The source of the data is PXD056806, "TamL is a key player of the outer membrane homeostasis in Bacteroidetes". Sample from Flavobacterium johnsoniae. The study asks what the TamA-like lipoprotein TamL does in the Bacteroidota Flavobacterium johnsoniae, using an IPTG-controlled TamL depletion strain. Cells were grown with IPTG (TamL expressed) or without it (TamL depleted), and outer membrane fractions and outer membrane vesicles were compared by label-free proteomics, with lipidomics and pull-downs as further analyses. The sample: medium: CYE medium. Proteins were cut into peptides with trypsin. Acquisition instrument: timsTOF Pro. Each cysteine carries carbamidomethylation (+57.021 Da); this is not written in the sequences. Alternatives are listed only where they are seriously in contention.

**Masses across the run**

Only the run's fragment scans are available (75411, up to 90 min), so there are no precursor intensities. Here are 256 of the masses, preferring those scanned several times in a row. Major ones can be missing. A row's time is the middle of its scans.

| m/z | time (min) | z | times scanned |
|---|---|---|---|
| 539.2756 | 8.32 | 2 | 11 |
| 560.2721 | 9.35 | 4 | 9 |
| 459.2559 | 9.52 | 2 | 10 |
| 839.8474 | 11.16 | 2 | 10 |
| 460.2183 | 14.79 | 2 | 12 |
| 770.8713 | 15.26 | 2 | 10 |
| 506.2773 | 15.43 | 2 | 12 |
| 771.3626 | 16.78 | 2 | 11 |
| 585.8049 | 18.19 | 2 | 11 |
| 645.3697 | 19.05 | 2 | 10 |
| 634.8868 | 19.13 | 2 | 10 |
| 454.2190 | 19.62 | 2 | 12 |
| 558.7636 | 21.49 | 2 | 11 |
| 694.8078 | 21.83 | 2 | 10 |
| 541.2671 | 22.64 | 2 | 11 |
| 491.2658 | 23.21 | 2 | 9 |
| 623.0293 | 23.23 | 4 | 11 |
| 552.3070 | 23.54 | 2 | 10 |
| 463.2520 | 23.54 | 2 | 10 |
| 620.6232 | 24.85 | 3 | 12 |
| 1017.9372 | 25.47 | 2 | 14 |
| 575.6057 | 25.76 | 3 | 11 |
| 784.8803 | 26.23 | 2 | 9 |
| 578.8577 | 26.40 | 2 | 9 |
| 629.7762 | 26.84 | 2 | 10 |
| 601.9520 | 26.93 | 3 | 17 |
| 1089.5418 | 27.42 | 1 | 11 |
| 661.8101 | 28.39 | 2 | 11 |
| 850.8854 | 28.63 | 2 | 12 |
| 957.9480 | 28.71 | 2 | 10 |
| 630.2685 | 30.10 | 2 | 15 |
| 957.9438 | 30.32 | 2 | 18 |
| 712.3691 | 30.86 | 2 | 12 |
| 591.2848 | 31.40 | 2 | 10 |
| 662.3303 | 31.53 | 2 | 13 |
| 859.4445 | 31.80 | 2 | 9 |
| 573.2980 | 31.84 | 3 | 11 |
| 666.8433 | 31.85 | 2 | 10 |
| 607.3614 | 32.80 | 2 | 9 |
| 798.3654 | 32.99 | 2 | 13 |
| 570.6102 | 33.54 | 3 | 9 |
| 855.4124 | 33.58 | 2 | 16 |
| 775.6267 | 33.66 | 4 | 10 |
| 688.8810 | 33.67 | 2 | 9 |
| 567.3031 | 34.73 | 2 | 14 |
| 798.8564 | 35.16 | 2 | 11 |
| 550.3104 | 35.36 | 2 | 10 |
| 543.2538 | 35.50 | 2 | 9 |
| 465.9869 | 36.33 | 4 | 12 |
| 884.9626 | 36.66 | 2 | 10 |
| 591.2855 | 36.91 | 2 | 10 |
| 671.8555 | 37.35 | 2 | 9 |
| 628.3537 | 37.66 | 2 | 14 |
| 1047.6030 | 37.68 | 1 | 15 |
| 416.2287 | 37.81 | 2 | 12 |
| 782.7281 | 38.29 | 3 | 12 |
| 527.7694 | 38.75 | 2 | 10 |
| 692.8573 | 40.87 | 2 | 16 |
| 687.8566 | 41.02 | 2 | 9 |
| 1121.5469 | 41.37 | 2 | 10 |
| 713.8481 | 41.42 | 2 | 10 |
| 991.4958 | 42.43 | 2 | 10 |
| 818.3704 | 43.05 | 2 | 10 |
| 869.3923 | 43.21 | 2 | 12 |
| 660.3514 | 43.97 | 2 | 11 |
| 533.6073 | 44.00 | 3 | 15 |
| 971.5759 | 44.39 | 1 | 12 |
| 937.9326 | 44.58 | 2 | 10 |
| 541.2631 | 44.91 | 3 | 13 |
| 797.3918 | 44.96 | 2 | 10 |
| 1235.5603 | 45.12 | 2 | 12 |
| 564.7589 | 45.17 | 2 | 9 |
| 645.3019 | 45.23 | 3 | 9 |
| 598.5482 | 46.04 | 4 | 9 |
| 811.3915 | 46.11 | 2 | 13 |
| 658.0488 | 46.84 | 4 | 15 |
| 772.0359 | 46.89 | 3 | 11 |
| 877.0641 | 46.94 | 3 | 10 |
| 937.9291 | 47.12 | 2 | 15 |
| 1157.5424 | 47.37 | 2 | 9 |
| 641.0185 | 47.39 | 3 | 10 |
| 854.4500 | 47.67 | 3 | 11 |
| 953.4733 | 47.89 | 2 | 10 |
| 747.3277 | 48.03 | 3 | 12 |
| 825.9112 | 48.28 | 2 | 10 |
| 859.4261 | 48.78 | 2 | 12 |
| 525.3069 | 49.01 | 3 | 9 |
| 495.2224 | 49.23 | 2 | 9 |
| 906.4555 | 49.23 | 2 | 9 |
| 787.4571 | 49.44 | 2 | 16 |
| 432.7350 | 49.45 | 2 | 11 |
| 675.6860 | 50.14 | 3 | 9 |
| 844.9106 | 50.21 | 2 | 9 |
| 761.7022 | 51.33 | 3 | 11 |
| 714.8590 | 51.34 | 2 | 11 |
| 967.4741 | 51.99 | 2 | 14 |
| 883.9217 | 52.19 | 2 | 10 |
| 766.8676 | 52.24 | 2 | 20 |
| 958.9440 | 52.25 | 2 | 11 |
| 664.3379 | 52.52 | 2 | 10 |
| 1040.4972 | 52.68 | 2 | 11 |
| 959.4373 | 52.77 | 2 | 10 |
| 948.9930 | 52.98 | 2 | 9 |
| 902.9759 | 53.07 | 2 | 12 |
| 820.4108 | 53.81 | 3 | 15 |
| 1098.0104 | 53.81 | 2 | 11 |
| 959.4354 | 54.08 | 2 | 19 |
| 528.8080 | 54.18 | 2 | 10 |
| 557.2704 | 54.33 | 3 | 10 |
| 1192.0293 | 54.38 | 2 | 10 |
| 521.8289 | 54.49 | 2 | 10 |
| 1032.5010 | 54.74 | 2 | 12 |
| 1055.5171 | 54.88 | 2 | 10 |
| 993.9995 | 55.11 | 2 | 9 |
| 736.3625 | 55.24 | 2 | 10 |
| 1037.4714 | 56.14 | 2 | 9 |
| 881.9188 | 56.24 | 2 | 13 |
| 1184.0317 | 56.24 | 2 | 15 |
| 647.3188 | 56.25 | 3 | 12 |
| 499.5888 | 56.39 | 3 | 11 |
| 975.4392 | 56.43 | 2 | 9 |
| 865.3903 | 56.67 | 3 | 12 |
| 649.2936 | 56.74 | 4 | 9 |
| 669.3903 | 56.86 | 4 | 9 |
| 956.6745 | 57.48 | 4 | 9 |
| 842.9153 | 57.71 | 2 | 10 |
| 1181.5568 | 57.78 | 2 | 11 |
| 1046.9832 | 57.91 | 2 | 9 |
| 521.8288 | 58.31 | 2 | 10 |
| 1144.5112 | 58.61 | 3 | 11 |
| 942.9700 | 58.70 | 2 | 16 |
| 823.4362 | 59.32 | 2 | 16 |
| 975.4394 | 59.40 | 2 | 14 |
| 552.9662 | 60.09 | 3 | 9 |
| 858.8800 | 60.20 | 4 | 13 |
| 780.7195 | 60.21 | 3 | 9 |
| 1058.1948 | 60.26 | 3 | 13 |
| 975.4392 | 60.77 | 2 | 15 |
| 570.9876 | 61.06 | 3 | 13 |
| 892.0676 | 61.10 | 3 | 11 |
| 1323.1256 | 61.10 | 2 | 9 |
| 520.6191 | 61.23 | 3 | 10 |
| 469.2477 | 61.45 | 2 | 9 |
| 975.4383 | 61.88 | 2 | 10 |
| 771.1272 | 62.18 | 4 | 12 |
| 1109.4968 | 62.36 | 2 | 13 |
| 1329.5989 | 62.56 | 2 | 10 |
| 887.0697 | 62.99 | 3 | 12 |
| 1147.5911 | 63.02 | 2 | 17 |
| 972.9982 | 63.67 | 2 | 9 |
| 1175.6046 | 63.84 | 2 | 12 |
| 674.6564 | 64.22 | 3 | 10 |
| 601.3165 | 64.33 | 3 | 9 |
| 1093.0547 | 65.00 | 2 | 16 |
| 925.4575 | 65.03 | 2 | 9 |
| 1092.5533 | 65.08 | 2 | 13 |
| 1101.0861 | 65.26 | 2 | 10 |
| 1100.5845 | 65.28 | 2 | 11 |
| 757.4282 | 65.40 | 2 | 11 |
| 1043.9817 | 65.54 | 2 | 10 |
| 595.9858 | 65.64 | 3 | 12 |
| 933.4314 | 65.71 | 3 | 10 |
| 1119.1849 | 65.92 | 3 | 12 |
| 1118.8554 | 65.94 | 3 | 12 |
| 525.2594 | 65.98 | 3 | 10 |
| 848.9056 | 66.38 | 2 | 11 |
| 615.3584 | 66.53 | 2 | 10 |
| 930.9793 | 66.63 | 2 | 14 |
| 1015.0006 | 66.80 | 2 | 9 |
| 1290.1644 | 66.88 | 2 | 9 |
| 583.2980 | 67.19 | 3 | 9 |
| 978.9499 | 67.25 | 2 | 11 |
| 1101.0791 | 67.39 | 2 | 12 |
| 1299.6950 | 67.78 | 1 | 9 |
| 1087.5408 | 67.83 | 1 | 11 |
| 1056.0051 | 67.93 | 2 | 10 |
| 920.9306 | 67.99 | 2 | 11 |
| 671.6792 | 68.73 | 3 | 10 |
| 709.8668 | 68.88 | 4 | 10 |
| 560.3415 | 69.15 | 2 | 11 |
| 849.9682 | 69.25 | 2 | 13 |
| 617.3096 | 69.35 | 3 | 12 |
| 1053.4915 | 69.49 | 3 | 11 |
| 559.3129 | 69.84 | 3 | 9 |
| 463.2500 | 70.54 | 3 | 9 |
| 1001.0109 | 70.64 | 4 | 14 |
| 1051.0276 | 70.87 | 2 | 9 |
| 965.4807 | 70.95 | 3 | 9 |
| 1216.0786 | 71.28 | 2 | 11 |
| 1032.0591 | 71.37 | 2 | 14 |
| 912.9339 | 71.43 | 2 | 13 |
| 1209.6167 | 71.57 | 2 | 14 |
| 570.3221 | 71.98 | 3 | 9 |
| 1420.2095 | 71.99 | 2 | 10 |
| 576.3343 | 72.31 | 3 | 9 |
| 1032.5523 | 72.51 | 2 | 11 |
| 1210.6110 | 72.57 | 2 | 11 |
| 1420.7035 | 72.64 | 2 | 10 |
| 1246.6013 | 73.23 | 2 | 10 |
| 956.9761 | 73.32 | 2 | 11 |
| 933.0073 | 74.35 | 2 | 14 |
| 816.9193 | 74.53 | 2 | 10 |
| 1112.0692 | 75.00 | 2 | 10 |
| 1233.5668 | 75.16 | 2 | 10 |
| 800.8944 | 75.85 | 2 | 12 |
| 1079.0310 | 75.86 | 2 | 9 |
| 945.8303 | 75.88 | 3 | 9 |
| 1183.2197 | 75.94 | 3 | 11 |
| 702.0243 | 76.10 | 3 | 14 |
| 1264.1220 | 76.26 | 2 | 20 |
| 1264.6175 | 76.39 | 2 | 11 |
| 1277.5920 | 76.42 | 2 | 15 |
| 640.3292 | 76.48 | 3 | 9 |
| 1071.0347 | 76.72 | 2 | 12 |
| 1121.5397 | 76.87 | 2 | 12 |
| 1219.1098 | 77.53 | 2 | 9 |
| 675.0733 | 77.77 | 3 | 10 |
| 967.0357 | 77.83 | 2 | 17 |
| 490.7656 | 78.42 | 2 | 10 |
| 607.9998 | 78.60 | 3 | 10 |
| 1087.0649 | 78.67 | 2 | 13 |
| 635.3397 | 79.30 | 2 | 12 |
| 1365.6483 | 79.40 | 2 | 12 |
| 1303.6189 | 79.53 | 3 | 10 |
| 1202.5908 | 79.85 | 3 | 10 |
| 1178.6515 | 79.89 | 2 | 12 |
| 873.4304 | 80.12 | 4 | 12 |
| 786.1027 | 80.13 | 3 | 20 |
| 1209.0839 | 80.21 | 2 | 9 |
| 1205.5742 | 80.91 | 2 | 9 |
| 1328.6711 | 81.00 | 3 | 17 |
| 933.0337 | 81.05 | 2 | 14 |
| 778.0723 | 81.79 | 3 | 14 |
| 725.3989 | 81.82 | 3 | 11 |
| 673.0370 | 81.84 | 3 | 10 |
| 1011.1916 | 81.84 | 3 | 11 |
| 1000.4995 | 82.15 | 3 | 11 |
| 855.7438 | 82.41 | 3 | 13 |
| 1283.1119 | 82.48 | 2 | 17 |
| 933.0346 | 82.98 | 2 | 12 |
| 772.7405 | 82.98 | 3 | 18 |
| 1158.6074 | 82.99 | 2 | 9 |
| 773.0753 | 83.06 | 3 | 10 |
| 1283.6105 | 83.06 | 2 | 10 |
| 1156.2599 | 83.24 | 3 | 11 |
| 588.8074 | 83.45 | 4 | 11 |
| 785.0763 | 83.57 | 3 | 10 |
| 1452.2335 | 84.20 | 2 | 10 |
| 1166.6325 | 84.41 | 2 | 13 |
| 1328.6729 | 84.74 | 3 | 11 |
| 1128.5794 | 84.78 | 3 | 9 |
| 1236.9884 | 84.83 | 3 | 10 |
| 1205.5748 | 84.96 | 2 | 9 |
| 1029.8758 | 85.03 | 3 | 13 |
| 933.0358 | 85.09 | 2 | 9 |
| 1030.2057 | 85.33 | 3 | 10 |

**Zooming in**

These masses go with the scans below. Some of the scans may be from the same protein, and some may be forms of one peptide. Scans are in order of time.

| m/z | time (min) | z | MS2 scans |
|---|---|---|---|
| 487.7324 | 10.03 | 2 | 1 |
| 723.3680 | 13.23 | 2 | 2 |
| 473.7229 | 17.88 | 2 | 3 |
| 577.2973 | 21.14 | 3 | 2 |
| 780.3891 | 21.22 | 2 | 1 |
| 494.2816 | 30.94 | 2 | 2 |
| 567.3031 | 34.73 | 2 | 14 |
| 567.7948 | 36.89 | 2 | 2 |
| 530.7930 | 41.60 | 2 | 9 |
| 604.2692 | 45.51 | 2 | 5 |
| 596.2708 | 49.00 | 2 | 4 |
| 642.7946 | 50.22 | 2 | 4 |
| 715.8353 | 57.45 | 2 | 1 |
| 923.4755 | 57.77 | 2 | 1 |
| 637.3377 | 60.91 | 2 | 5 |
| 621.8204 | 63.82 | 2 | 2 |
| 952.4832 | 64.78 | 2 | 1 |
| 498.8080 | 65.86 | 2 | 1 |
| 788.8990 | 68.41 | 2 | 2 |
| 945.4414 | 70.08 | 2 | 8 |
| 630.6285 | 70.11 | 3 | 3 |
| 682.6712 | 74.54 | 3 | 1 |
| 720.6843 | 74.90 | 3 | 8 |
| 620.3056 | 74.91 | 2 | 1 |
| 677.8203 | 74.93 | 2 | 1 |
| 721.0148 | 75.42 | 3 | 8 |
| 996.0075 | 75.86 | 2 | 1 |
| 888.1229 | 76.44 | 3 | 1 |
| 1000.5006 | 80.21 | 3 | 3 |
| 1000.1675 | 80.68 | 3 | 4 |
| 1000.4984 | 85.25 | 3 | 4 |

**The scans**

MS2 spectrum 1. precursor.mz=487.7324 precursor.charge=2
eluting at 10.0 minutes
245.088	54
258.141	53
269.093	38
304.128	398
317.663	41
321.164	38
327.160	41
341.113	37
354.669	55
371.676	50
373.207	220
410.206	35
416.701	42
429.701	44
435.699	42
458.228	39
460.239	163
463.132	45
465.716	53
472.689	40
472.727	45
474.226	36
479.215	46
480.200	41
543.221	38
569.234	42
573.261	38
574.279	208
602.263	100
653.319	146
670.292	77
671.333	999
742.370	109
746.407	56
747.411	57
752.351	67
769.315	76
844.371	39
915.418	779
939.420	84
Assigned peaks: 373.207 (y3 +PEK), 460.239 (y4 +S), 574.279 (y5 +N), 671.333 (y6 +P), 742.370 (y7 +A), 304.128 (b3 +S[Dehydrated]YA), 258.141 (y2-H2O), 653.319 (y6-H2O), 479.215 (precursor-NH3(2+))
Peptide candidates:
1. S[Dehydrated]YAPNSPEK (confidence 90%)
From: L-glutamate gamma-semialdehyde dehydrogenase (SAMN05444388_101152, A0A1M5FX64)

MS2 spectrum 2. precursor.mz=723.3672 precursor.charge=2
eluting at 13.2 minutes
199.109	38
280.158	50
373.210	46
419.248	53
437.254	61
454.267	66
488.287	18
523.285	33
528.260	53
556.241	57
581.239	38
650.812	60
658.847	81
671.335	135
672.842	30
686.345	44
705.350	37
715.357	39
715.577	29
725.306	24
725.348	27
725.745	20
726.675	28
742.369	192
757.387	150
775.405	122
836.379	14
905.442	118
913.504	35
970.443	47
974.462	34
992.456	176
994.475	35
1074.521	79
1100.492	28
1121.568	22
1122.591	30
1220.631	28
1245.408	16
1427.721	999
Against scan 1, this peptide measures about 471.27 Da heavier. The peaks in common include that scan's y3, y6 and y7. Moved by the same mass: scan 1's b3 to 775.405 (b7 here).
Assigned peaks: 373.210 (y3 +PEK), 671.335 (y6 +PNS), 742.369 (y7 +A), 905.442 (y8 +Y), 992.456 (y9 +S), 658.847 (y12(2+) +PVK), 454.267 (b4), 775.405 (b7 +SYA), 725.348 (y7-NH3), 974.462 (y9-H2O), 523.285 (b5-H2O), 686.345 (b6-H2O), 757.387 (b7-H2O), 528.260 (b10-H2O(2+)), 199.109 (a2)
Peptide candidates:
1. EPVKSYAPNSPEK (confidence 99%)
From: L-glutamate gamma-semialdehyde dehydrogenase (SAMN05444388_101152, A0A1M5FX64)

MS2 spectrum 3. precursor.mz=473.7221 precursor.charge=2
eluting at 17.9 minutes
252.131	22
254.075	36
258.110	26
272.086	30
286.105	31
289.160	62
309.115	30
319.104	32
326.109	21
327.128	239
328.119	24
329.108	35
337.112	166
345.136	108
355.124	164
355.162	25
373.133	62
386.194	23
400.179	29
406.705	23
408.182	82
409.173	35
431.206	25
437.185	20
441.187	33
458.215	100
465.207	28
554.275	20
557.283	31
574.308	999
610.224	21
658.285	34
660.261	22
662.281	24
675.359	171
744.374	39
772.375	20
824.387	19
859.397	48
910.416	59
Assigned peaks: 289.160 (y2 +NR), 574.308 (y4 +VW), 675.359 (y5 +T), 744.374 (y6 +S[Dehydrated]), 859.397 (y7 +D), 272.086 (b3 +SDS[Dehydrated]), 373.133 (b4 +T), 658.285 (b6 +VW), 458.215 (y3-NH3), 557.283 (y4-NH3), 254.075 (b3-H2O), 355.124 (b4-H2O), 345.136 (a4), 465.207 (precursor-NH3(2+))
Peptide candidates:
1. SDS[Dehydrated]TVWNR (confidence 50%)
2. SD[Dehydrated]STVWNR (confidence 30%)
3. S[Dehydrated]DSTVWNR (confidence 10%)
Localization is not certain.
From: L-glutamate gamma-semialdehyde dehydrogenase (SAMN05444388_101152, A0A1M5FX64)

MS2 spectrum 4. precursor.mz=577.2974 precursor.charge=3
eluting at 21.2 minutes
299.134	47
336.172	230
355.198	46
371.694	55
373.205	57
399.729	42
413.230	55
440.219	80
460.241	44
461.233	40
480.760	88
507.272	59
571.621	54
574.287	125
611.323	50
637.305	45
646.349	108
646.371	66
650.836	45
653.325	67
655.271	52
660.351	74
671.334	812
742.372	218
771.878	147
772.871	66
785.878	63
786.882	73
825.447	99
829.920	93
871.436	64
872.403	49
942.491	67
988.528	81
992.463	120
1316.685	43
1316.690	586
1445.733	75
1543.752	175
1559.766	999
Compared with scan 2, this peptide measures about 284.15 Da heavier. Recurring here: that scan's y3, y6, y7 and y9.
Assigned peaks: 373.205 (y3 +PEK), 460.241 (y4 +S), 574.287 (y5 +N), 671.334 (y6 +P), 336.172 (y6(2+)), 742.372 (y7 +A), 371.694 (y7(2+)), 992.463 (y9 +SY), 1316.685 (y12 +PVK), 1445.733 (y13 +E), 1559.766 (y14 +N), 829.920 (y15(2+) +V), 825.447 (b8), 413.230 (b8(2+)), 988.528 (b9 +Y), 355.198 (y3-H2O), 653.325 (y6-H2O), 771.878 (y14-NH3(2+)), 571.621 (precursor-NH3(3+)), 299.134 (int. PNS)
Peptide candidates:
1. AVNEPVKSYAPNSPEK (confidence 99%)
From: L-glutamate gamma-semialdehyde dehydrogenase (SAMN05444388_101152, A0A1M5FX64)

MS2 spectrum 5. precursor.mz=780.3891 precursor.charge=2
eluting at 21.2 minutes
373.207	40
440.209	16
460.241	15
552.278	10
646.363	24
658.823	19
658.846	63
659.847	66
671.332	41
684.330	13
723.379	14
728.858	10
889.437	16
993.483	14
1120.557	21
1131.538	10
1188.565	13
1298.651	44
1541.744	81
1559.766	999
Relative to scan 2, this peptide measures about 114.04 Da heavier. Recurring here: that scan's y3, y6 and y12(2+). Shifted by that mass: scan 2's b7 to 889.437 (b8 here).
Assigned peaks: 373.207 (y3 +PEK), 460.241 (y4 +S), 671.332 (y6 +PN), 1120.557 (y10), 658.846 (y12(2+) +PV), 440.209 (b4), 889.437 (b8), 552.278 (y10-NH3(2+)), 1298.651 (y12-H2O), 1559.766 (precursor)
Peptide candidates:
1. NEPVKSYAPNSPEK (confidence 90%)
From: L-glutamate gamma-semialdehyde dehydrogenase (SAMN05444388_101152, A0A1M5FX64)

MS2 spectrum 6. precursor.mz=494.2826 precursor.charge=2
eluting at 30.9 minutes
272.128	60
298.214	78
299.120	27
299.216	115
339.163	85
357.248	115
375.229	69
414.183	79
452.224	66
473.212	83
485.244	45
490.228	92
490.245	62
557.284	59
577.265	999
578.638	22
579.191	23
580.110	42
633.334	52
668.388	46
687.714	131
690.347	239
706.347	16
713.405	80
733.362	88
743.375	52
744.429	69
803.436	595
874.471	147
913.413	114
Assigned peaks: 490.245 (y4), 577.265 (y5 +S), 690.347 (y6 +I), 803.436 (y7 +L), 874.471 (y8 +A), 298.214 (b3 +IAL), 473.212 (y4-NH3)
Peptide candidates:
1. IALISSNNR (confidence 99%)
From: AMP-dependent synthetase and ligase (Fjoh_4728, A5FAN8)

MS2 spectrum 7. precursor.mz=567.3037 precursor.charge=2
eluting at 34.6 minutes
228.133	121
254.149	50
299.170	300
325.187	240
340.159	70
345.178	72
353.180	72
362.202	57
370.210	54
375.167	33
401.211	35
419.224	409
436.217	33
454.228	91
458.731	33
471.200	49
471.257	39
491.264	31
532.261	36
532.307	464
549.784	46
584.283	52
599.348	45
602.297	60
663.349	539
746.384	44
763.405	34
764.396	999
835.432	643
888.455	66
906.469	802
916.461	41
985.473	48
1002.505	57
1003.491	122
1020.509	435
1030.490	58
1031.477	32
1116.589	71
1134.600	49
Assigned peaks: 362.202 (y3 +QSK), 419.224 (y4 +G), 532.307 (y5 +I), 663.349 (y6 +M), 764.396 (y7 +T), 835.432 (y8 +A), 906.469 (y9 +A), 1020.509 (y10 +N), 228.133 (b2 +IN), 299.170 (b3 +A), 370.210 (b4 +A), 471.257 (b5 +T), 602.297 (b6 +M), 345.178 (y3-NH3), 401.211 (y4-H2O), 746.384 (y7-H2O), 888.455 (y9-H2O), 1002.505 (y10-H2O), 1003.491 (y10-NH3), 353.180 (b4-NH3), 454.228 (b5-NH3), 584.283 (b6-H2O), 375.167 (int. AATM)
Peptide candidates:
1. INAATMIGQSK (confidence 99%)
From: L-glutamate gamma-semialdehyde dehydrogenase (SAMN05444388_101152, A0A1M5FX64)

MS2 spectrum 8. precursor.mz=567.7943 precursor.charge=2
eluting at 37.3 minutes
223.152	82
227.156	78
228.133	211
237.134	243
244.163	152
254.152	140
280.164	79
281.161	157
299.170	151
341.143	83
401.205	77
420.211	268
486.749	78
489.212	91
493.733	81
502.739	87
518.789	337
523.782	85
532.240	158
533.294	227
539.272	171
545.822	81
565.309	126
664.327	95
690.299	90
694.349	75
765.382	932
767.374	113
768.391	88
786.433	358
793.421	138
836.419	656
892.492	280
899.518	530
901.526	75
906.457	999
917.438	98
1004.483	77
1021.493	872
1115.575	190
Compared with scan 7, this peptide measures about 0.98 Da heavier. Recurring here: that scan's b2 and b3. Moved by the same mass: scan 7's y4 to 420.211, y5 to 533.294, y6 to 664.327, y7 to 765.382, y8 to 836.419.
Assigned peaks: 420.211 (y4), 533.294 (y5 +I), 664.327 (y6 +M), 765.382 (y7 +T), 836.419 (y8 +A), 1021.493 (y10 +NA), 228.133 (b2 +IN), 299.170 (b3 +A), 1004.483 (y10-NH3), 502.739 (y10-NH3(2+)), 281.161 (b3-H2O)
Peptide candidates:
1. INAATMIGQ[Deamidated]SK (confidence 95%)
From: L-glutamate gamma-semialdehyde dehydrogenase (SAMN05444388_101152, A0A1M5FX64)

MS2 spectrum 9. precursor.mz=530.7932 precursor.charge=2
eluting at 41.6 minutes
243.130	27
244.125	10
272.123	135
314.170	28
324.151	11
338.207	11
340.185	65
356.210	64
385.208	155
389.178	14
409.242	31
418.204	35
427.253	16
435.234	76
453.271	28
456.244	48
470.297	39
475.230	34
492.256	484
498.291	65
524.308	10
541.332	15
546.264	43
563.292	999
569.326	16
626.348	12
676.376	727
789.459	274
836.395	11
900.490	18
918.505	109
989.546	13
Assigned peaks: 435.234 (y3 +PYR), 492.256 (y4 +G), 563.292 (y5 +A), 676.376 (y6 +I), 789.459 (y7 +L), 918.505 (y8 +E), 989.546 (y9 +A), 272.123 (b3 +AAE), 385.208 (b4 +L), 498.291 (b5 +I), 569.326 (b6 +A), 626.348 (b7 +G), 418.204 (y3-NH3), 475.230 (y4-NH3), 546.264 (y5-NH3), 900.490 (y8-H2O), 244.125 (a3), 470.297 (a5), 541.332 (a6), 314.170 (int. AEL), 389.178 (int. AGPY), 427.253 (int. AELI)
Peptide candidates:
1. AAELIAGPYR (confidence 99%)
From: L-glutamate gamma-semialdehyde dehydrogenase (SAMN05444388_101152, A0A1M5FX64)

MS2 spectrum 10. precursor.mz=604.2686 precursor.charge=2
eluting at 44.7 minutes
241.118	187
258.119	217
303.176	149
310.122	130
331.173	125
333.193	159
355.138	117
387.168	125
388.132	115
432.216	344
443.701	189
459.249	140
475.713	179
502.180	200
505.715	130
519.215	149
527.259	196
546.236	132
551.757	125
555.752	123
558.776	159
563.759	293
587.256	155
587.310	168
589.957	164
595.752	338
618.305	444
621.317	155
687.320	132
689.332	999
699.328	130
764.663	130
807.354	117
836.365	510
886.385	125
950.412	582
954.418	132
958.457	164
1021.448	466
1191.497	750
Assigned peaks: 303.176 (y2 +QR), 432.216 (y3 +E), 618.305 (y4 +W), 689.332 (y5 +A), 836.365 (y6 +M[Oxidation]), 950.412 (y7 +N), 475.713 (y7(2+)), 1021.448 (y8 +A), 258.119 (b2 +WA), 355.138 (b3-NH3), 502.180 (b4-NH3), 595.752 (precursor-NH3(2+))
Peptide candidates:
1. WANM[Oxidation]AWEQR (confidence 99%)
From: L-glutamate gamma-semialdehyde dehydrogenase (SAMN05444388_101152, A0A1M5FX64)

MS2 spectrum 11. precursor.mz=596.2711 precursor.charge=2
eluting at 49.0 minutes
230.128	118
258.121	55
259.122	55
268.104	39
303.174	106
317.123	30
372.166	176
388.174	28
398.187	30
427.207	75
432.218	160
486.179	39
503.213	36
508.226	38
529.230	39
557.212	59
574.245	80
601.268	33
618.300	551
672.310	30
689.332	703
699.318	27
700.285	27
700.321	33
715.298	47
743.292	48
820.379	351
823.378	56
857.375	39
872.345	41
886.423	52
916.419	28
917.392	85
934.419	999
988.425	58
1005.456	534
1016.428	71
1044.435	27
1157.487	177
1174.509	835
Compared with scan 10, the neutral mass is about 15.99 Da lighter. Shared peaks include scan 10's b2, y2, y3, y4 and y5. Shifted by that mass: that scan's y6 to 820.379, y7 to 934.419, y8 to 1005.456.
Assigned peaks: 303.174 (y2 +QR), 432.218 (y3 +E), 618.300 (y4 +W), 689.332 (y5 +A), 820.379 (y6 +M), 934.419 (y7 +N), 1005.456 (y8 +A), 258.121 (b2 +WA), 372.166 (b3 +N), 503.213 (b4 +M), 574.245 (b5 +A), 601.268 (y4-NH3), 672.310 (y5-NH3), 916.419 (y7-H2O), 917.392 (y7-NH3), 988.425 (y8-NH3), 486.179 (b4-NH3), 557.212 (b5-NH3), 743.292 (b6-NH3), 872.345 (b7-NH3), 230.128 (a2)
Peptide candidates:
1. WANMAWEQR (confidence 99%)
From: L-glutamate gamma-semialdehyde dehydrogenase (SAMN05444388_101152, A0A1M5FX64)

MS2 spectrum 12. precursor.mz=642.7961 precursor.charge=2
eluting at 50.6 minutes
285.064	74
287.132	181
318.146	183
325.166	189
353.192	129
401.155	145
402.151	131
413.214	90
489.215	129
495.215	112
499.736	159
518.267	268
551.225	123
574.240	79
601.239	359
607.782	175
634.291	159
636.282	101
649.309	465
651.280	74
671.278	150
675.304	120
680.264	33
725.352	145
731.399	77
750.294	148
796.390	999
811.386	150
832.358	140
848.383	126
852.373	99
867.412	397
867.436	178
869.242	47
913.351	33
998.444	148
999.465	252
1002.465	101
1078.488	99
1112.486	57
Assigned peaks: 518.267 (y4), 649.309 (y5 +M), 325.166 (y5(2+)), 796.390 (y6 +F), 867.412 (y7 +A), 998.444 (y8 +M), 499.736 (y8(2+)), 1112.486 (y9 +N), 287.132 (b3 +ATN), 489.215 (b5 +MA), 636.282 (b6 +F), 353.192 (y3-H2O), 401.155 (b4-NH3), 750.294 (b7-NH3), 634.291 (precursor-NH3(2+))
Peptide candidates:
1. ATNMAFMFSHK (confidence 99%)
From: Hemoglobin (SAMN05444388_11389, A0A1M5UBQ5) (or a close relative)

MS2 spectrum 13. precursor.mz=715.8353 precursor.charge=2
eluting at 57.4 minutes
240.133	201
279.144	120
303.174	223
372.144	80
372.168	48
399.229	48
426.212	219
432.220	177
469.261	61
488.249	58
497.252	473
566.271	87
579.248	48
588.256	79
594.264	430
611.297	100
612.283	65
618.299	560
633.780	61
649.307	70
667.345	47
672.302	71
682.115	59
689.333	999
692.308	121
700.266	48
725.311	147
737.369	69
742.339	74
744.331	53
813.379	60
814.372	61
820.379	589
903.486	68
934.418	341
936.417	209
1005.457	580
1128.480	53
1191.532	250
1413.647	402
Compared with scan 11, this peptide measures about 239.13 Da heavier. The peaks in common include scan 11's y2, y3, y4, y5, y6, y7 and y8. Moved by the same mass: scan 11's b2 to 497.252 (b4 here), b3 to 611.297 (b5 here), b4 to 742.339 (b6 here), b5 to 813.379 (b7 here).
Assigned peaks: 303.174 (y2 +QR), 432.220 (y3 +E), 618.299 (y4 +W), 689.333 (y5 +A), 820.379 (y6 +M), 934.418 (y7 +N), 1005.457 (y8 +A), 1191.532 (y9 +W), 240.133 (b2 +[Gln->pyro-Glu]-QK), 426.212 (b3 +W), 497.252 (b4 +A), 611.297 (b5 +N), 742.339 (b6 +M), 813.379 (b7 +A), 1128.480 (b9 +WE), 672.302 (y5-NH3), 594.264 (b5-NH3), 725.311 (b6-NH3), 372.168 (int. WAN)
Peptide candidates:
1. [Gln->pyro-Glu]-QKWANMAWEQR (confidence 99%)
From: L-glutamate gamma-semialdehyde dehydrogenase (SAMN05444388_101152, A0A1M5FX64)

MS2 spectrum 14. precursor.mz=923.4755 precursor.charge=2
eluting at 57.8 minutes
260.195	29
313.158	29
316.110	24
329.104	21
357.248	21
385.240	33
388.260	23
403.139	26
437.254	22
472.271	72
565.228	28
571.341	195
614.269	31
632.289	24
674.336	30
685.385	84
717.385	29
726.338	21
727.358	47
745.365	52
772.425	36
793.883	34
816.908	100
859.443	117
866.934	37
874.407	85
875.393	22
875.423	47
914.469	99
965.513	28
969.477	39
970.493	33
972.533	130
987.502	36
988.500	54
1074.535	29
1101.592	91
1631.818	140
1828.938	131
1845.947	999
Assigned peaks: 260.195 (y2 +IK), 571.341 (y5 +PDV), 685.385 (y6 +N), 772.425 (y7 +S), 859.443 (y8 +S), 972.533 (y9 +I), 1101.592 (y10 +E), 1631.818 (y16), 866.934 (y17(2+) +T), 385.240 (b4), 472.271 (b5 +S), 674.336 (b7 +SD), 745.365 (b8 +A), 874.407 (b9 +E), 987.502 (b10 +I), 1074.535 (b11 +S), 727.358 (b8-H2O), 969.477 (b10-H2O), 357.248 (a4), 914.469 (precursor-H2O(2+)), 1845.947 (precursor), 316.110 (int. DAE)
Peptide candidates:
1. ITLGSSDAEISSNPDVIK (confidence 99%)
From: AMP-dependent synthetase and ligase (Fjoh_4728, A5FAN8)

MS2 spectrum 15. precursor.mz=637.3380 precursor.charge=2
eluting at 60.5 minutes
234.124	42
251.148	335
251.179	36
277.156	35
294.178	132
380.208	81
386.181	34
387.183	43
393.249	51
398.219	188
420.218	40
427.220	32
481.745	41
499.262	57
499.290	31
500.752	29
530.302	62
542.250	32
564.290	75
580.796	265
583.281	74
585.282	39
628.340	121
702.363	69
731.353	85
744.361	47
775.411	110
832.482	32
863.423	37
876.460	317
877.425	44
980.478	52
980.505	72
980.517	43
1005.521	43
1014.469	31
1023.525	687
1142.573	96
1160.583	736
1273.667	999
Assigned peaks: 294.178 (y2 +FK), 393.249 (y3 +V), 530.302 (y4 +H), 775.411 (y7 +GST), 876.460 (y8 +T), 1023.525 (y9 +F), 1160.583 (y10 +H), 580.796 (y10(2+)), 251.148 (b2 +IH), 398.219 (b3 +F), 499.262 (b4 +T), 744.361 (b7 +GST), 980.505 (b9 +HV), 564.290 (b10(2+) +F), 277.156 (y2-NH3), 1005.521 (y9-H2O), 1142.573 (y10-H2O), 380.208 (b3-H2O), 863.423 (b8-H2O), 481.745 (b9-H2O(2+)), 628.340 (precursor-H2O(2+)), 1273.667 (precursor), 386.181 (int. HFT)
Peptide candidates:
1. IHFTGSTHVFK (confidence 99%)
From: L-glutamate gamma-semialdehyde dehydrogenase (SAMN05444388_101152, A0A1M5FX64)

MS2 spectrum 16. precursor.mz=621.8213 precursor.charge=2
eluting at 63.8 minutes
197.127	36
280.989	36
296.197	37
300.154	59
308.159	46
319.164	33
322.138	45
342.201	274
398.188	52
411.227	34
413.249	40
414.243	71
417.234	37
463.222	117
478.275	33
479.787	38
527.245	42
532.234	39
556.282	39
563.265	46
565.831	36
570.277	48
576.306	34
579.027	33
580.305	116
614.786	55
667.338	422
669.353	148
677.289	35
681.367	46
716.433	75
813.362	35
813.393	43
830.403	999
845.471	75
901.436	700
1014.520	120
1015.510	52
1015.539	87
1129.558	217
Assigned peaks: 580.305 (y4), 667.338 (y5 +S), 830.403 (y6 +Y), 901.436 (y7 +A), 1014.520 (y8 +L), 1129.558 (y9 +D), 342.201 (b3 +LDL), 576.306 (b5 +AY), 813.362 (y6-NH3), 300.154 (int. DLA), 322.138 (int. AYS), 527.245 (int. YSYL)
Peptide candidates:
1. LDLAYSYLER (confidence 99%)
From: Membrane protein involved in aromatic hydrocarbon degradation (Fjoh_4941, A5FA29)

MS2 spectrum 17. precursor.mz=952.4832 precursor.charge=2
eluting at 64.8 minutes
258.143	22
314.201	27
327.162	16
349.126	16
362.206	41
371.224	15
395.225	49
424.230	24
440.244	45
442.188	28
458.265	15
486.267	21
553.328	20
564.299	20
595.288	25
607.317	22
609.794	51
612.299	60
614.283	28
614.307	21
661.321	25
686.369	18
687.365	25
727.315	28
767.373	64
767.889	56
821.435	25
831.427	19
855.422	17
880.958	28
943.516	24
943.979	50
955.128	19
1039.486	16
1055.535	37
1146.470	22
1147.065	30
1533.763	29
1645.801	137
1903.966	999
Assigned peaks: 362.206 (y3 +NTK), 612.299 (y5 +YS), 727.315 (y6 +D), 855.422 (y7 +K), 1055.535 (y9 +SI), 609.794 (y10(2+) +Y), 1533.763 (y13 +SLD), 767.373 (y13(2+)), 258.143 (b3 +SGL), 371.224 (b4 +I), 458.265 (b5 +S), 686.369 (b7 +LD), 440.244 (b5-H2O), 553.328 (b6-H2O), 831.427 (b8-H2O), 943.979 (precursor-NH3(2+)), 1903.966 (precursor)
Peptide candidates:
1. SGLISLDYSIKDYSNTK (confidence 99%)
From: Membrane protein involved in aromatic hydrocarbon degradation (Fjoh_4941, A5FA29)

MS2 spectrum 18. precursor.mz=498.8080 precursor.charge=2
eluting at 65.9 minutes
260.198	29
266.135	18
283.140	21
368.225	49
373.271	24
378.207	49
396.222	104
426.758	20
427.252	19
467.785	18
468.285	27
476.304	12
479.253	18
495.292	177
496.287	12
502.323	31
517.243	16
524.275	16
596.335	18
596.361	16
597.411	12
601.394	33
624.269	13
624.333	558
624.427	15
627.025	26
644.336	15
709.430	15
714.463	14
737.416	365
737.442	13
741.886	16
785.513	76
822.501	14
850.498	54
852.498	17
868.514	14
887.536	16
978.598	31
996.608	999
Assigned peaks: nothing assigned
Peptide candidates: unidentified

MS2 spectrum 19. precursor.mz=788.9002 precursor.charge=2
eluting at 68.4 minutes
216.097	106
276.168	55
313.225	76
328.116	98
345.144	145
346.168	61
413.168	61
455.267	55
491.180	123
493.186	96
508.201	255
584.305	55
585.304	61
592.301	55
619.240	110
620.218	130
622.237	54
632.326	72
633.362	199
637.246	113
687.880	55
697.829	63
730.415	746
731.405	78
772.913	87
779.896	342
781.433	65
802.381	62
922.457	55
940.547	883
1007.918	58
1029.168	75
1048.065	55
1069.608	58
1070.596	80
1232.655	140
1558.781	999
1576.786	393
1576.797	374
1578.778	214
Assigned peaks: 633.362 (y5), 730.415 (y6 +P), 940.547 (y8 +PI), 1069.608 (y9 +E), 1232.655 (y10 +Y), 216.097 (b2 +QS), 345.144 (b3 +E), 508.201 (b4 +Y), 637.246 (b5 +E), 328.116 (b3-NH3), 491.180 (b4-NH3), 619.240 (b5-H2O), 620.218 (b5-NH3), 779.896 (precursor-H2O(2+)), 1576.786 (precursor), 455.267 (int. IPPF), 584.305 (int. PPFIE)
Peptide candidates:
1. QSEYEPIPPFIEK (confidence 99%)
From: Phosphodiesterase (Fjoh_0351, A5FN29)

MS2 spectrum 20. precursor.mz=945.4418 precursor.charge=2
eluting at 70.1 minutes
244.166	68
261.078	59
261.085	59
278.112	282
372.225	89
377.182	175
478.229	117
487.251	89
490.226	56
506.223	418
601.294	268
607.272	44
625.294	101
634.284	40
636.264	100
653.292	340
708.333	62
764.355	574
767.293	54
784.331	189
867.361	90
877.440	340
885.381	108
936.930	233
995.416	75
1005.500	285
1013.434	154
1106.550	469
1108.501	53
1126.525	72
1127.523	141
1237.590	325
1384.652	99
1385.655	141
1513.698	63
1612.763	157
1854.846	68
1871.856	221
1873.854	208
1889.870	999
Assigned peaks: 244.166 (y2 +PK), 372.225 (y3 +Q), 487.251 (y4 +D), 601.294 (y5 +N), 764.355 (y6 +Y), 877.440 (y7 +I), 1005.500 (y8 +Q), 1106.550 (y9 +T), 1237.590 (y10 +M), 1384.652 (y11 +F), 1513.698 (y12 +E), 1612.763 (y13 +V), 278.112 (b2 +YN), 377.182 (b3 +V), 506.223 (b4 +E), 653.292 (b5 +F), 784.331 (b6 +M), 885.381 (b7 +T), 1013.434 (b8 +Q), 1126.525 (b9 +I), 261.085 (b2-NH3), 636.264 (b5-NH3), 867.361 (b7-H2O), 1108.501 (b9-H2O), 478.229 (a4), 625.294 (a5), 936.930 (precursor-NH3(2+)), 1889.870 (precursor), 490.226 (int. NVEF), 1385.655 (y11 13C)
Peptide candidates:
1. YNVEFMTQIYNDQPK (confidence 99%)
From: L-glutamate gamma-semialdehyde dehydrogenase (SAMN05444388_101152, A0A1M5FX64)

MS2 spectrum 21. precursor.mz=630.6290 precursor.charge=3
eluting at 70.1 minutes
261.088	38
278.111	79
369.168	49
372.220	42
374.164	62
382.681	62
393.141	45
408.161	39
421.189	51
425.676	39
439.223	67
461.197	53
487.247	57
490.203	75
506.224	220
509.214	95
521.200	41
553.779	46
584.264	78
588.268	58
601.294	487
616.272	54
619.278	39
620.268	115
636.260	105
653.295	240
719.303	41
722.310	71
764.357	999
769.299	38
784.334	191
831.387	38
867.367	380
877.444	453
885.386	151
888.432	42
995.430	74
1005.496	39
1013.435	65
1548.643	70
Same neutral mass as scan 20, at another charge and at about the same time. Recurring here: that scan's b7, b8, y3, y4, y5, y6, y7 and y8.
Assigned peaks: 372.220 (y3 +QPK), 487.247 (y4 +D), 601.294 (y5 +N), 764.357 (y6 +Y), 382.681 (y6(2+)), 877.444 (y7 +I), 439.223 (y7(2+)), 1005.496 (y8 +Q), 553.779 (y9(2+) +T), 278.111 (b2 +YN), 506.224 (b4 +VE), 653.295 (b5 +F), 784.334 (b6 +M), 885.386 (b7 +T), 1013.435 (b8 +Q), 584.264 (y5-NH3), 374.164 (y6-NH3(2+)), 261.088 (b2-NH3), 636.260 (b5-NH3), 867.367 (b7-H2O), 995.430 (b8-H2O), 393.141 (int. YND), 408.161 (int. EFM), 521.200 (int. YNDQ)
Peptide candidates:
1. YNVEFMTQIYNDQPK (confidence 99%)
From: L-glutamate gamma-semialdehyde dehydrogenase (SAMN05444388_101152, A0A1M5FX64)

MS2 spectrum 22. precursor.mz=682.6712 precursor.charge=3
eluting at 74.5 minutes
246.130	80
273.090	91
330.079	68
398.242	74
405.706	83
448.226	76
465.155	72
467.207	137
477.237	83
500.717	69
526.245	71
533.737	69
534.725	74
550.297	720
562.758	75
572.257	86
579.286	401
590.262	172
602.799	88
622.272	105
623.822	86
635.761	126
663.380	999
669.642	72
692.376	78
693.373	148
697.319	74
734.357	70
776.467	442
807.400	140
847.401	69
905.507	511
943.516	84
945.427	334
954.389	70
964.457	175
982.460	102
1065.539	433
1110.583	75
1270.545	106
Assigned peaks: 550.297 (y4), 663.380 (y5 +I), 776.467 (y6 +L), 905.507 (y7 +E), 1065.539 (y8 +C), 734.357 (y12(2+)), 579.286 (b5), 692.376 (b6 +I), 807.400 (b7 +D), 1270.545 (b11), 635.761 (b11(2+))
Peptide candidates:
1. IHQAEIDSSCELIDFLR (confidence 99%)
From: L-glutamate gamma-semialdehyde dehydrogenase (SAMN05444388_101152, A0A1M5FX64)

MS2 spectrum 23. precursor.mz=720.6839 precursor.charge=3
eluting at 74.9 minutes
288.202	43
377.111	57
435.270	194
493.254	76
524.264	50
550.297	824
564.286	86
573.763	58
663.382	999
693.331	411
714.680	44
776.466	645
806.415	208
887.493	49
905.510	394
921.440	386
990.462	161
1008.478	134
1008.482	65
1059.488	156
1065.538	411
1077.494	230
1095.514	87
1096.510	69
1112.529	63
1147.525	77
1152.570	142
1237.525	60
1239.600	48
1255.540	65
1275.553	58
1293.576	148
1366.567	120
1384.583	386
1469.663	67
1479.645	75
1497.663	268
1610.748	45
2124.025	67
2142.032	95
Against scan 22, the neutral mass is about 114.04 Da heavier. The peaks in common include that scan's y4, y5, y6, y7 and y8. Moved by the same mass: scan 22's b5 to 693.331 (b6 here), b6 to 806.415 (b7 here), b7 to 921.440 (b8 here), b11 to 1384.583 (b12 here).
Assigned peaks: 288.202 (y2 +LR), 435.270 (y3 +F), 550.297 (y4 +D), 663.382 (y5 +I), 776.466 (y6 +L), 905.510 (y7 +E), 1065.538 (y8 +C), 1152.570 (y9 +S), 1239.600 (y10 +S), 493.254 (b4), 564.286 (b5 +A), 693.331 (b6 +E), 806.415 (b7 +I), 921.440 (b8 +D), 1008.478 (b9 +S), 1095.514 (b10 +S), 1255.540 (b11 +C), 1384.583 (b12 +E), 1497.663 (b13 +L), 1610.748 (b14 +I), 887.493 (y7-H2O), 524.264 (y8-H2O(2+)), 990.462 (b9-H2O), 1077.494 (b10-H2O), 1237.525 (b11-H2O), 1366.567 (b12-H2O), 1479.645 (b13-H2O), 1469.663 (a13), 714.680 (precursor-H2O(3+)), 377.111 (int. SCE), 1096.510 (b10 13C)
Peptide candidates:
1. NIHQAEIDSSCELIDFLR (confidence 99%)
From: L-glutamate gamma-semialdehyde dehydrogenase (SAMN05444388_101152, A0A1M5FX64)

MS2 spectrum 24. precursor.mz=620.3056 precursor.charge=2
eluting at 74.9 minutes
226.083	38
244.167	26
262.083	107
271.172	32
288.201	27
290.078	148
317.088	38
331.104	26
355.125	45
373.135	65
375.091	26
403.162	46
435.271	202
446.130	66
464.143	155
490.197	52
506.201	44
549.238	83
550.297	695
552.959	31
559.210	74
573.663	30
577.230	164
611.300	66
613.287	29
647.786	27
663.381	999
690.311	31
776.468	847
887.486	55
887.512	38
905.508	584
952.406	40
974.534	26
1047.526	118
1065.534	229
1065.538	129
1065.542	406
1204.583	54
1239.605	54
Relative to scan 22, the neutral mass is about 806.40 Da lighter. Shared peaks include scan 22's y4, y5, y6, y7 and y8. Shifted by that mass: that scan's b11 to 464.143 (b4 here).
Assigned peaks: 288.201 (y2 +LR), 435.271 (y3 +F), 550.297 (y4 +D), 663.381 (y5 +I), 776.468 (y6 +L), 905.508 (y7 +E), 1065.538 (y8 +C), 464.143 (b4), 577.230 (b5 +L), 690.311 (b6 +I), 952.406 (b8 +DF), 1047.526 (y8-H2O), 317.088 (b3-H2O), 446.130 (b4-H2O), 611.300 (precursor-H2O(2+)), 1239.605 (precursor), 262.083 (int. CE-CO), 290.078 (int. CE), 403.162 (int. CEL), 490.197 (int. SCEL)
Peptide candidates:
1. SSCELIDFLR (confidence 99%)
From: L-glutamate gamma-semialdehyde dehydrogenase (SAMN05444388_101152, A0A1M5FX64)

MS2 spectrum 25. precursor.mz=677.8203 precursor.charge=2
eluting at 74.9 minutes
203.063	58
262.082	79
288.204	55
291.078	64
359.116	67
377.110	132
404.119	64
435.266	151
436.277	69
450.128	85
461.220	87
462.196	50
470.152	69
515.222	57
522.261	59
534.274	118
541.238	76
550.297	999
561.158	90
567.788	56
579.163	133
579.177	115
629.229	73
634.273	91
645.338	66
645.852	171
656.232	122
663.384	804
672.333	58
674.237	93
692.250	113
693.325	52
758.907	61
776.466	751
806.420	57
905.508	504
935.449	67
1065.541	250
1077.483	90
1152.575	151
Compared with scan 24, this peptide measures about 115.03 Da heavier. Recurring here: that scan's y2, y3, y4, y5, y6, y7 and y8. Moved by the same mass: that scan's b4 to 579.177 (b5 here), b5 to 692.250 (b6 here).
Assigned peaks: 288.204 (y2 +LR), 435.266 (y3 +F), 550.297 (y4 +D), 663.384 (y5 +I), 776.466 (y6 +L), 905.508 (y7 +E), 1065.541 (y8 +C), 1152.575 (y9 +S), 203.063 (b2 +DS), 450.128 (b4 +SC), 579.177 (b5 +E), 692.250 (b6 +L), 567.788 (y9-H2O(2+)), 561.158 (b5-H2O), 674.237 (b6-H2O), 377.110 (int. SCE)
Peptide candidates:
1. DSSCELIDFLR (confidence 99%)
From: L-glutamate gamma-semialdehyde dehydrogenase (SAMN05444388_101152, A0A1M5FX64)

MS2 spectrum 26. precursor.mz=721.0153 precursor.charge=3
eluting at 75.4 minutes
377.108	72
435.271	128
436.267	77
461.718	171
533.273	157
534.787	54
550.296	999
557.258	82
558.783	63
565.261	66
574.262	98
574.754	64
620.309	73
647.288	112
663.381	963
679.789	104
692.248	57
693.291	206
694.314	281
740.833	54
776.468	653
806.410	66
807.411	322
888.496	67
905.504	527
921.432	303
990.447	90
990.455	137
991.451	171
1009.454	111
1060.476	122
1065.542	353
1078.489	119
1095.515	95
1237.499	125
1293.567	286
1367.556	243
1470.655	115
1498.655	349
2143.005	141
Against scan 23, the neutral mass is about 0.99 Da heavier. Shared peaks include scan 23's y3, y4, y5, y6, y7 and y8. Shifted by that mass: that scan's b6 to 694.314, b7 to 807.411, b9 to 1009.454, b13 to 1498.655.
Assigned peaks: 435.271 (y3 +FLR), 550.296 (y4 +D), 663.381 (y5 +I), 776.468 (y6 +L), 905.504 (y7 +E), 1065.542 (y8 +C), 533.273 (y8(2+)), 620.309 (y10(2+) +SS), 694.314 (b6), 807.411 (b7 +I), 461.718 (b8(2+) +D), 1009.454 (b9 +S), 693.291 (b12(2+) +SCE), 1498.655 (b13 +L), 888.496 (y7-NH3), 991.451 (b9-H2O), 1078.489 (b10-H2O), 1367.556 (b12-H2O), 740.833 (b13-H2O(2+)), 1470.655 (a13)
Peptide candidates:
1. N[Deamidated]IHQAEIDSSCELIDFLR (confidence 85%)
2. NIHQ[Deamidated]AEIDSSCELIDFLR (confidence 10%)
Localization is not certain.
From: L-glutamate gamma-semialdehyde dehydrogenase (SAMN05444388_101152, A0A1M5FX64)

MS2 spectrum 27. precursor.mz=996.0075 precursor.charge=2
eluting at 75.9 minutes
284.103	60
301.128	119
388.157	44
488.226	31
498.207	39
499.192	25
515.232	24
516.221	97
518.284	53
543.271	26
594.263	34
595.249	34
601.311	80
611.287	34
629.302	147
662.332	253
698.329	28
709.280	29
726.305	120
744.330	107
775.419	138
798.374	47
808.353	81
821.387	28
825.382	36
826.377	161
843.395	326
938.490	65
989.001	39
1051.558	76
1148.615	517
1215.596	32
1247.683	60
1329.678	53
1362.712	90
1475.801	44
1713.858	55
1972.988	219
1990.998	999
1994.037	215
Assigned peaks: 518.284 (y4), 662.332 (y6 +GS), 775.419 (y7 +I), 938.490 (y8 +Y), 1051.558 (y9 +L), 1148.615 (y10 +P), 1247.683 (y11 +V), 1362.712 (y12 +D), 1475.801 (y13 +I), 301.128 (b2 +WN), 388.157 (b3 +S), 516.221 (b4 +Q), 629.302 (b5 +I), 744.330 (b6 +D), 843.395 (b7 +V), 1329.678 (b11), 284.103 (b2-NH3), 498.207 (b4-H2O), 499.192 (b4-NH3), 611.287 (b5-H2O), 825.382 (b7-H2O), 826.377 (b7-NH3), 488.226 (a4), 601.311 (a5), 1990.998 (precursor)
Peptide candidates:
1. WNSQIDVPLYIGSEEIK (confidence 99%)
From: L-glutamate gamma-semialdehyde dehydrogenase (SAMN05444388_101152, A0A1M5FX64)

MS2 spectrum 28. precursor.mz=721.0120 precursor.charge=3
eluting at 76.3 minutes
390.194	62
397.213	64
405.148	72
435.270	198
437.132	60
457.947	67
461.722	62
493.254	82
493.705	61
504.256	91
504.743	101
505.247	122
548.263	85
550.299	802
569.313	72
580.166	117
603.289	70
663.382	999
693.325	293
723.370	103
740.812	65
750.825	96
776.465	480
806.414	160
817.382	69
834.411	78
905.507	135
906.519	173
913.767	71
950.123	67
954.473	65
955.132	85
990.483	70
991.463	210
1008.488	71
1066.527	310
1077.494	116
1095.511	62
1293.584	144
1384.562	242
Assigned peaks: 435.270 (y3 +FLR), 550.299 (y4 +D), 663.382 (y5 +I), 776.465 (y6 +L), 905.507 (y7 +E), 834.411 (y14(2+)), 493.254 (b4), 693.325 (b6 +AE), 806.414 (b7 +I), 1008.488 (b9 +DS), 504.743 (b9(2+)), 1095.511 (b10 +S), 548.263 (b10(2+)), 1384.562 (b12 +CE), 990.483 (b9-H2O), 991.463 (b9-NH3), 1077.494 (b10-H2O), 740.812 (b13-NH3(2+)), 505.247 (b9(2+) 13C), 906.519 (y7 13C)
Peptide candidates:
1. NIHQAEIDSSCELIDFLR selected as M+1 (confidence 35%)
2. anything else (confidence 65%)
From: L-glutamate gamma-semialdehyde dehydrogenase (SAMN05444388_101152, A0A1M5FX64), if the peptide is right

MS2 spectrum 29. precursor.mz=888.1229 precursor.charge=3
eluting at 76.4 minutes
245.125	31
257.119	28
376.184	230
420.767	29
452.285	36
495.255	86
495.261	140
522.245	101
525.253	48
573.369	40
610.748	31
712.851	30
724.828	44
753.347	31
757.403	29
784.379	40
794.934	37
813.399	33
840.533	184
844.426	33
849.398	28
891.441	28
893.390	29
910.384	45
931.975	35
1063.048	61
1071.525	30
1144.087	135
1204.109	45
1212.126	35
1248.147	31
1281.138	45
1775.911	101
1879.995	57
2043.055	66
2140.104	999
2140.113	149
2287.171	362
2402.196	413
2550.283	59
Assigned peaks: 573.369 (y5), 840.533 (y8 +PVA), 420.767 (y8(2+)), 794.934 (y14(2+)), 1879.995 (y16 +YQ), 2043.055 (y17 +Y), 2140.104 (y18 +P), 2287.171 (y19 +F), 1144.087 (y19(2+)), 2402.196 (y20 +D), 376.184 (b3 +LFD), 931.975 (y16-NH3(2+)), 245.125 (int. FP), 452.285 (int. PVALA)
Peptide candidates:
1. LFDFPYYQQETYNLPVALANKK (confidence 90%)
From: AMP-dependent synthetase and ligase (Fjoh_4728, A5FAN8)

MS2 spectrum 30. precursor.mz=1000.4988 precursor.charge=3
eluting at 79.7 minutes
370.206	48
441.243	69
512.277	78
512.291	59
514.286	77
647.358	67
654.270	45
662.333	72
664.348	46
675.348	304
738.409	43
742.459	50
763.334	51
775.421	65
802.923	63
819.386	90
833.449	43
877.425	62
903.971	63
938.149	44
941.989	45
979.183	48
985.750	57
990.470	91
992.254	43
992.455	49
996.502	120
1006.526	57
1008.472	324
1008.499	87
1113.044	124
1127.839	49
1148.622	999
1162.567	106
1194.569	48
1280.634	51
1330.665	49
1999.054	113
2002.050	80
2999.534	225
Assigned peaks: 662.333 (y6), 775.421 (y7 +I), 1148.622 (y10 +PLY), 738.409 (y13(2+) +IDV), 802.923 (y14(2+) +Q[Deamidated]), 996.502 (y17(2+) +WNS), 370.206 (b4), 441.243 (b5 +A), 512.277 (b6 +A), 675.348 (b7 +Y), 877.425 (b9 +TT), 1008.472 (b10 +M), 1194.569 (b11 +W), 990.470 (b10-H2O)
Peptide candidates:
1. AAVQAAYTTMWNSQ[Deamidated]IDVPLYIGSEEIK (confidence 50%)
2. AAVQAAYTTMWN[Deamidated]SQIDVPLYIGSEEIK (confidence 25%)
3. AAVQAAYTTMWNSQIDVPLYIGSEEIK selected as M+1 (confidence 10%)
From: L-glutamate gamma-semialdehyde dehydrogenase (SAMN05444388_101152, A0A1M5FX64)

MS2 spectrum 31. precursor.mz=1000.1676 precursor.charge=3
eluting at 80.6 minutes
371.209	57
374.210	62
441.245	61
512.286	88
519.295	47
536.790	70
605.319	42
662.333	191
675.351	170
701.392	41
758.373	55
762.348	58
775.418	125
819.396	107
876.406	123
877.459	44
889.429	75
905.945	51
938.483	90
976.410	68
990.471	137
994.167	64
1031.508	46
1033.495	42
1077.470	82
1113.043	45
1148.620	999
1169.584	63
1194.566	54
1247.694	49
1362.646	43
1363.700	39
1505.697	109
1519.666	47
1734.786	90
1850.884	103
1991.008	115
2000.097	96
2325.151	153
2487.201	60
Compared with scan 27, this peptide measures about 1007.48 Da heavier. Recurring here: that scan's y6, y7, y8, y10 and y11. Moved by the same mass: that scan's b7 to 1850.884 (b17 here).
Assigned peaks: 605.319 (y5), 662.333 (y6 +G), 775.418 (y7 +I), 938.483 (y8 +Y), 1148.620 (y10 +PL), 1247.694 (y11 +V), 1991.008 (y17), 2487.201 (y21), 441.245 (b5), 512.286 (b6 +A), 675.351 (b7 +Y), 1194.566 (b11), 1850.884 (b17), 758.373 (b8-H2O), 990.471 (b10-H2O), 1505.697 (b14-H2O), 1734.786 (b16-NH3), 994.167 (precursor-H2O(3+)), 374.210 (int. PLY)
Peptide candidates:
1. AAVQAAYTTMWNSQIDVPLYIGSEEIK (confidence 90%)
From: L-glutamate gamma-semialdehyde dehydrogenase (SAMN05444388_101152, A0A1M5FX64)

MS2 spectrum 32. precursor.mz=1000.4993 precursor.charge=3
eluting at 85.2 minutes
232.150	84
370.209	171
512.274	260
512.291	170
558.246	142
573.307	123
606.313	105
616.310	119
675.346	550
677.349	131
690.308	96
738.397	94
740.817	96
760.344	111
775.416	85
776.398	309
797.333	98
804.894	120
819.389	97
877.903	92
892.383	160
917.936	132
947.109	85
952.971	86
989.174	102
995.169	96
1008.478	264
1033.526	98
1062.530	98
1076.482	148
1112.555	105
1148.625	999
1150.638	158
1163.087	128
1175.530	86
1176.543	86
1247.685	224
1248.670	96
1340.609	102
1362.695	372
Assigned peaks: 775.416 (y7), 1148.625 (y10 +PLY), 1247.685 (y11 +V), 1362.695 (y12 +D), 738.397 (y13(2+) +I), 370.209 (b4), 512.291 (b6 +AA), 675.346 (b7 +Y), 776.398 (b8 +T), 1008.478 (b10 +TM), 1176.543 (b11-H2O)
Peptide candidates:
1. AAVQAAYTTMWNSQIDVPLYIGSEEIK selected as M+1 (confidence 60%)
2. AAVQAAYTTMWN[Deamidated]SQIDVPLYIGSEEIK (confidence 15%)
3. AAVQAAYTTMWNSQ[Deamidated]IDVPLYIGSEEIK (confidence 10%)
From: L-glutamate gamma-semialdehyde dehydrogenase (SAMN05444388_101152, A0A1M5FX64)

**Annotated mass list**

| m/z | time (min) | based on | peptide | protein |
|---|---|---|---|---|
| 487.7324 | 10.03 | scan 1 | S[Dehydrated]YAPNSPEK | L-glutamate gamma-semialdehyde dehydrogenase (A0A1M5FX64) |
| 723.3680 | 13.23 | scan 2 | EPVKSYAPNSPEK | L-glutamate gamma-semialdehyde dehydrogenase (A0A1M5FX64) |
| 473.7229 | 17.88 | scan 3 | SDS[Dehydrated]TVWNR (site uncertain) | L-glutamate gamma-semialdehyde dehydrogenase (A0A1M5FX64) |
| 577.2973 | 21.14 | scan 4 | AVNEPVKSYAPNSPEK | L-glutamate gamma-semialdehyde dehydrogenase (A0A1M5FX64) |
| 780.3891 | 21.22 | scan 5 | NEPVKSYAPNSPEK | L-glutamate gamma-semialdehyde dehydrogenase (A0A1M5FX64) |
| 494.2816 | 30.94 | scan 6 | IALISSNNR | AMP-dependent synthetase and ligase (A5FAN8) |
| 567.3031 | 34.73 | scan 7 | INAATMIGQSK | L-glutamate gamma-semialdehyde dehydrogenase (A0A1M5FX64) |
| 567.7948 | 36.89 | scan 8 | INAATMIGQ[Deamidated]SK | L-glutamate gamma-semialdehyde dehydrogenase (A0A1M5FX64) |
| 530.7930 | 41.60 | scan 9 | AAELIAGPYR | L-glutamate gamma-semialdehyde dehydrogenase (A0A1M5FX64) |
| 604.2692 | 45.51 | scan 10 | WANM[Oxidation]AWEQR | L-glutamate gamma-semialdehyde dehydrogenase (A0A1M5FX64) |
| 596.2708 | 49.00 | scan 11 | WANMAWEQR | L-glutamate gamma-semialdehyde dehydrogenase (A0A1M5FX64) |
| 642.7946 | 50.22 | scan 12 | ATNMAFMFSHK | Hemoglobin (A0A1M5UBQ5) (or a close relative) |
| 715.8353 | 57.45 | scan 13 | [Gln->pyro-Glu]-QKWANMAWEQR | L-glutamate gamma-semialdehyde dehydrogenase (A0A1M5FX64) |
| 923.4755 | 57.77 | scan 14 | ITLGSSDAEISSNPDVIK | AMP-dependent synthetase and ligase (A5FAN8) |
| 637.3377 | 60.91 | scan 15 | IHFTGSTHVFK | L-glutamate gamma-semialdehyde dehydrogenase (A0A1M5FX64) |
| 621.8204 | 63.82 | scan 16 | LDLAYSYLER | Membrane protein involved in aromatic hydrocarbon degradation (A5FA29) |
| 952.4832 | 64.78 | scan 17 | SGLISLDYSIKDYSNTK | Membrane protein involved in aromatic hydrocarbon degradation (A5FA29) |
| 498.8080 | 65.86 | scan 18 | unknown | - |
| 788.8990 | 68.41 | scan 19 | QSEYEPIPPFIEK | Phosphodiesterase (A5FN29) |
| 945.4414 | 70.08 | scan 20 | YNVEFMTQIYNDQPK | L-glutamate gamma-semialdehyde dehydrogenase (A0A1M5FX64) |
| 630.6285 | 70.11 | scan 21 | YNVEFMTQIYNDQPK | L-glutamate gamma-semialdehyde dehydrogenase (A0A1M5FX64) |
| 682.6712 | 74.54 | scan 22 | IHQAEIDSSCELIDFLR | L-glutamate gamma-semialdehyde dehydrogenase (A0A1M5FX64) |
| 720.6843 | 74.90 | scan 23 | NIHQAEIDSSCELIDFLR | L-glutamate gamma-semialdehyde dehydrogenase (A0A1M5FX64) |
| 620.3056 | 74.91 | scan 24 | SSCELIDFLR | L-glutamate gamma-semialdehyde dehydrogenase (A0A1M5FX64) |
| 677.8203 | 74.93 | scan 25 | DSSCELIDFLR | L-glutamate gamma-semialdehyde dehydrogenase (A0A1M5FX64) |
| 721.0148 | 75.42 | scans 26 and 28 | N[Deamidated]IHQAEIDSSCELIDFLR (site uncertain) | L-glutamate gamma-semialdehyde dehydrogenase (A0A1M5FX64) |
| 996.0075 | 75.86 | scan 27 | WNSQIDVPLYIGSEEIK | L-glutamate gamma-semialdehyde dehydrogenase (A0A1M5FX64) |
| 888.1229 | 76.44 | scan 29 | LFDFPYYQQETYNLPVALANKK | AMP-dependent synthetase and ligase (A5FAN8) |
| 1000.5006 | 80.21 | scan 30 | AAVQAAYTTMWNSQ[Deamidated]IDVPLYIGSEEIK (modification uncertain) | L-glutamate gamma-semialdehyde dehydrogenase (A0A1M5FX64) |
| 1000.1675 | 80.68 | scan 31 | AAVQAAYTTMWNSQIDVPLYIGSEEIK | L-glutamate gamma-semialdehyde dehydrogenase (A0A1M5FX64) |
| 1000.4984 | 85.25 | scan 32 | AAVQAAYTTMWNSQIDVPLYIGSEEIK selected as M+1 (modification uncertain) | L-glutamate gamma-semialdehyde dehydrogenase (A0A1M5FX64) |

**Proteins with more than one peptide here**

- Scans 1, 2, 3, 4, 5, 7, 8, 9, 10, 11, 13, 15, 20, 21, 22, 23, 24, 25, 26, 27, 30, 31 and 32: 17 peptides of L-glutamate gamma-semialdehyde dehydrogenase (SAMN05444388_101152, A0A1M5FX64). These scans cover residues 11-53, 93-103, 110-119, 122-173 and 261-271 of its 541 residues. Scan 28 may belong here too.
- Scans 6, 14 and 29: 3 peptides of AMP-dependent synthetase and ligase (Fjoh_4728, A5FAN8). These scans cover residues 7-28, 62-70 and 513-530 of its 592 residues.
- Scans 16 and 17: 2 peptides of Membrane protein involved in aromatic hydrocarbon degradation (Fjoh_4941, A5FA29). These scans cover residues 369-385 and 460-469 of its 501 residues.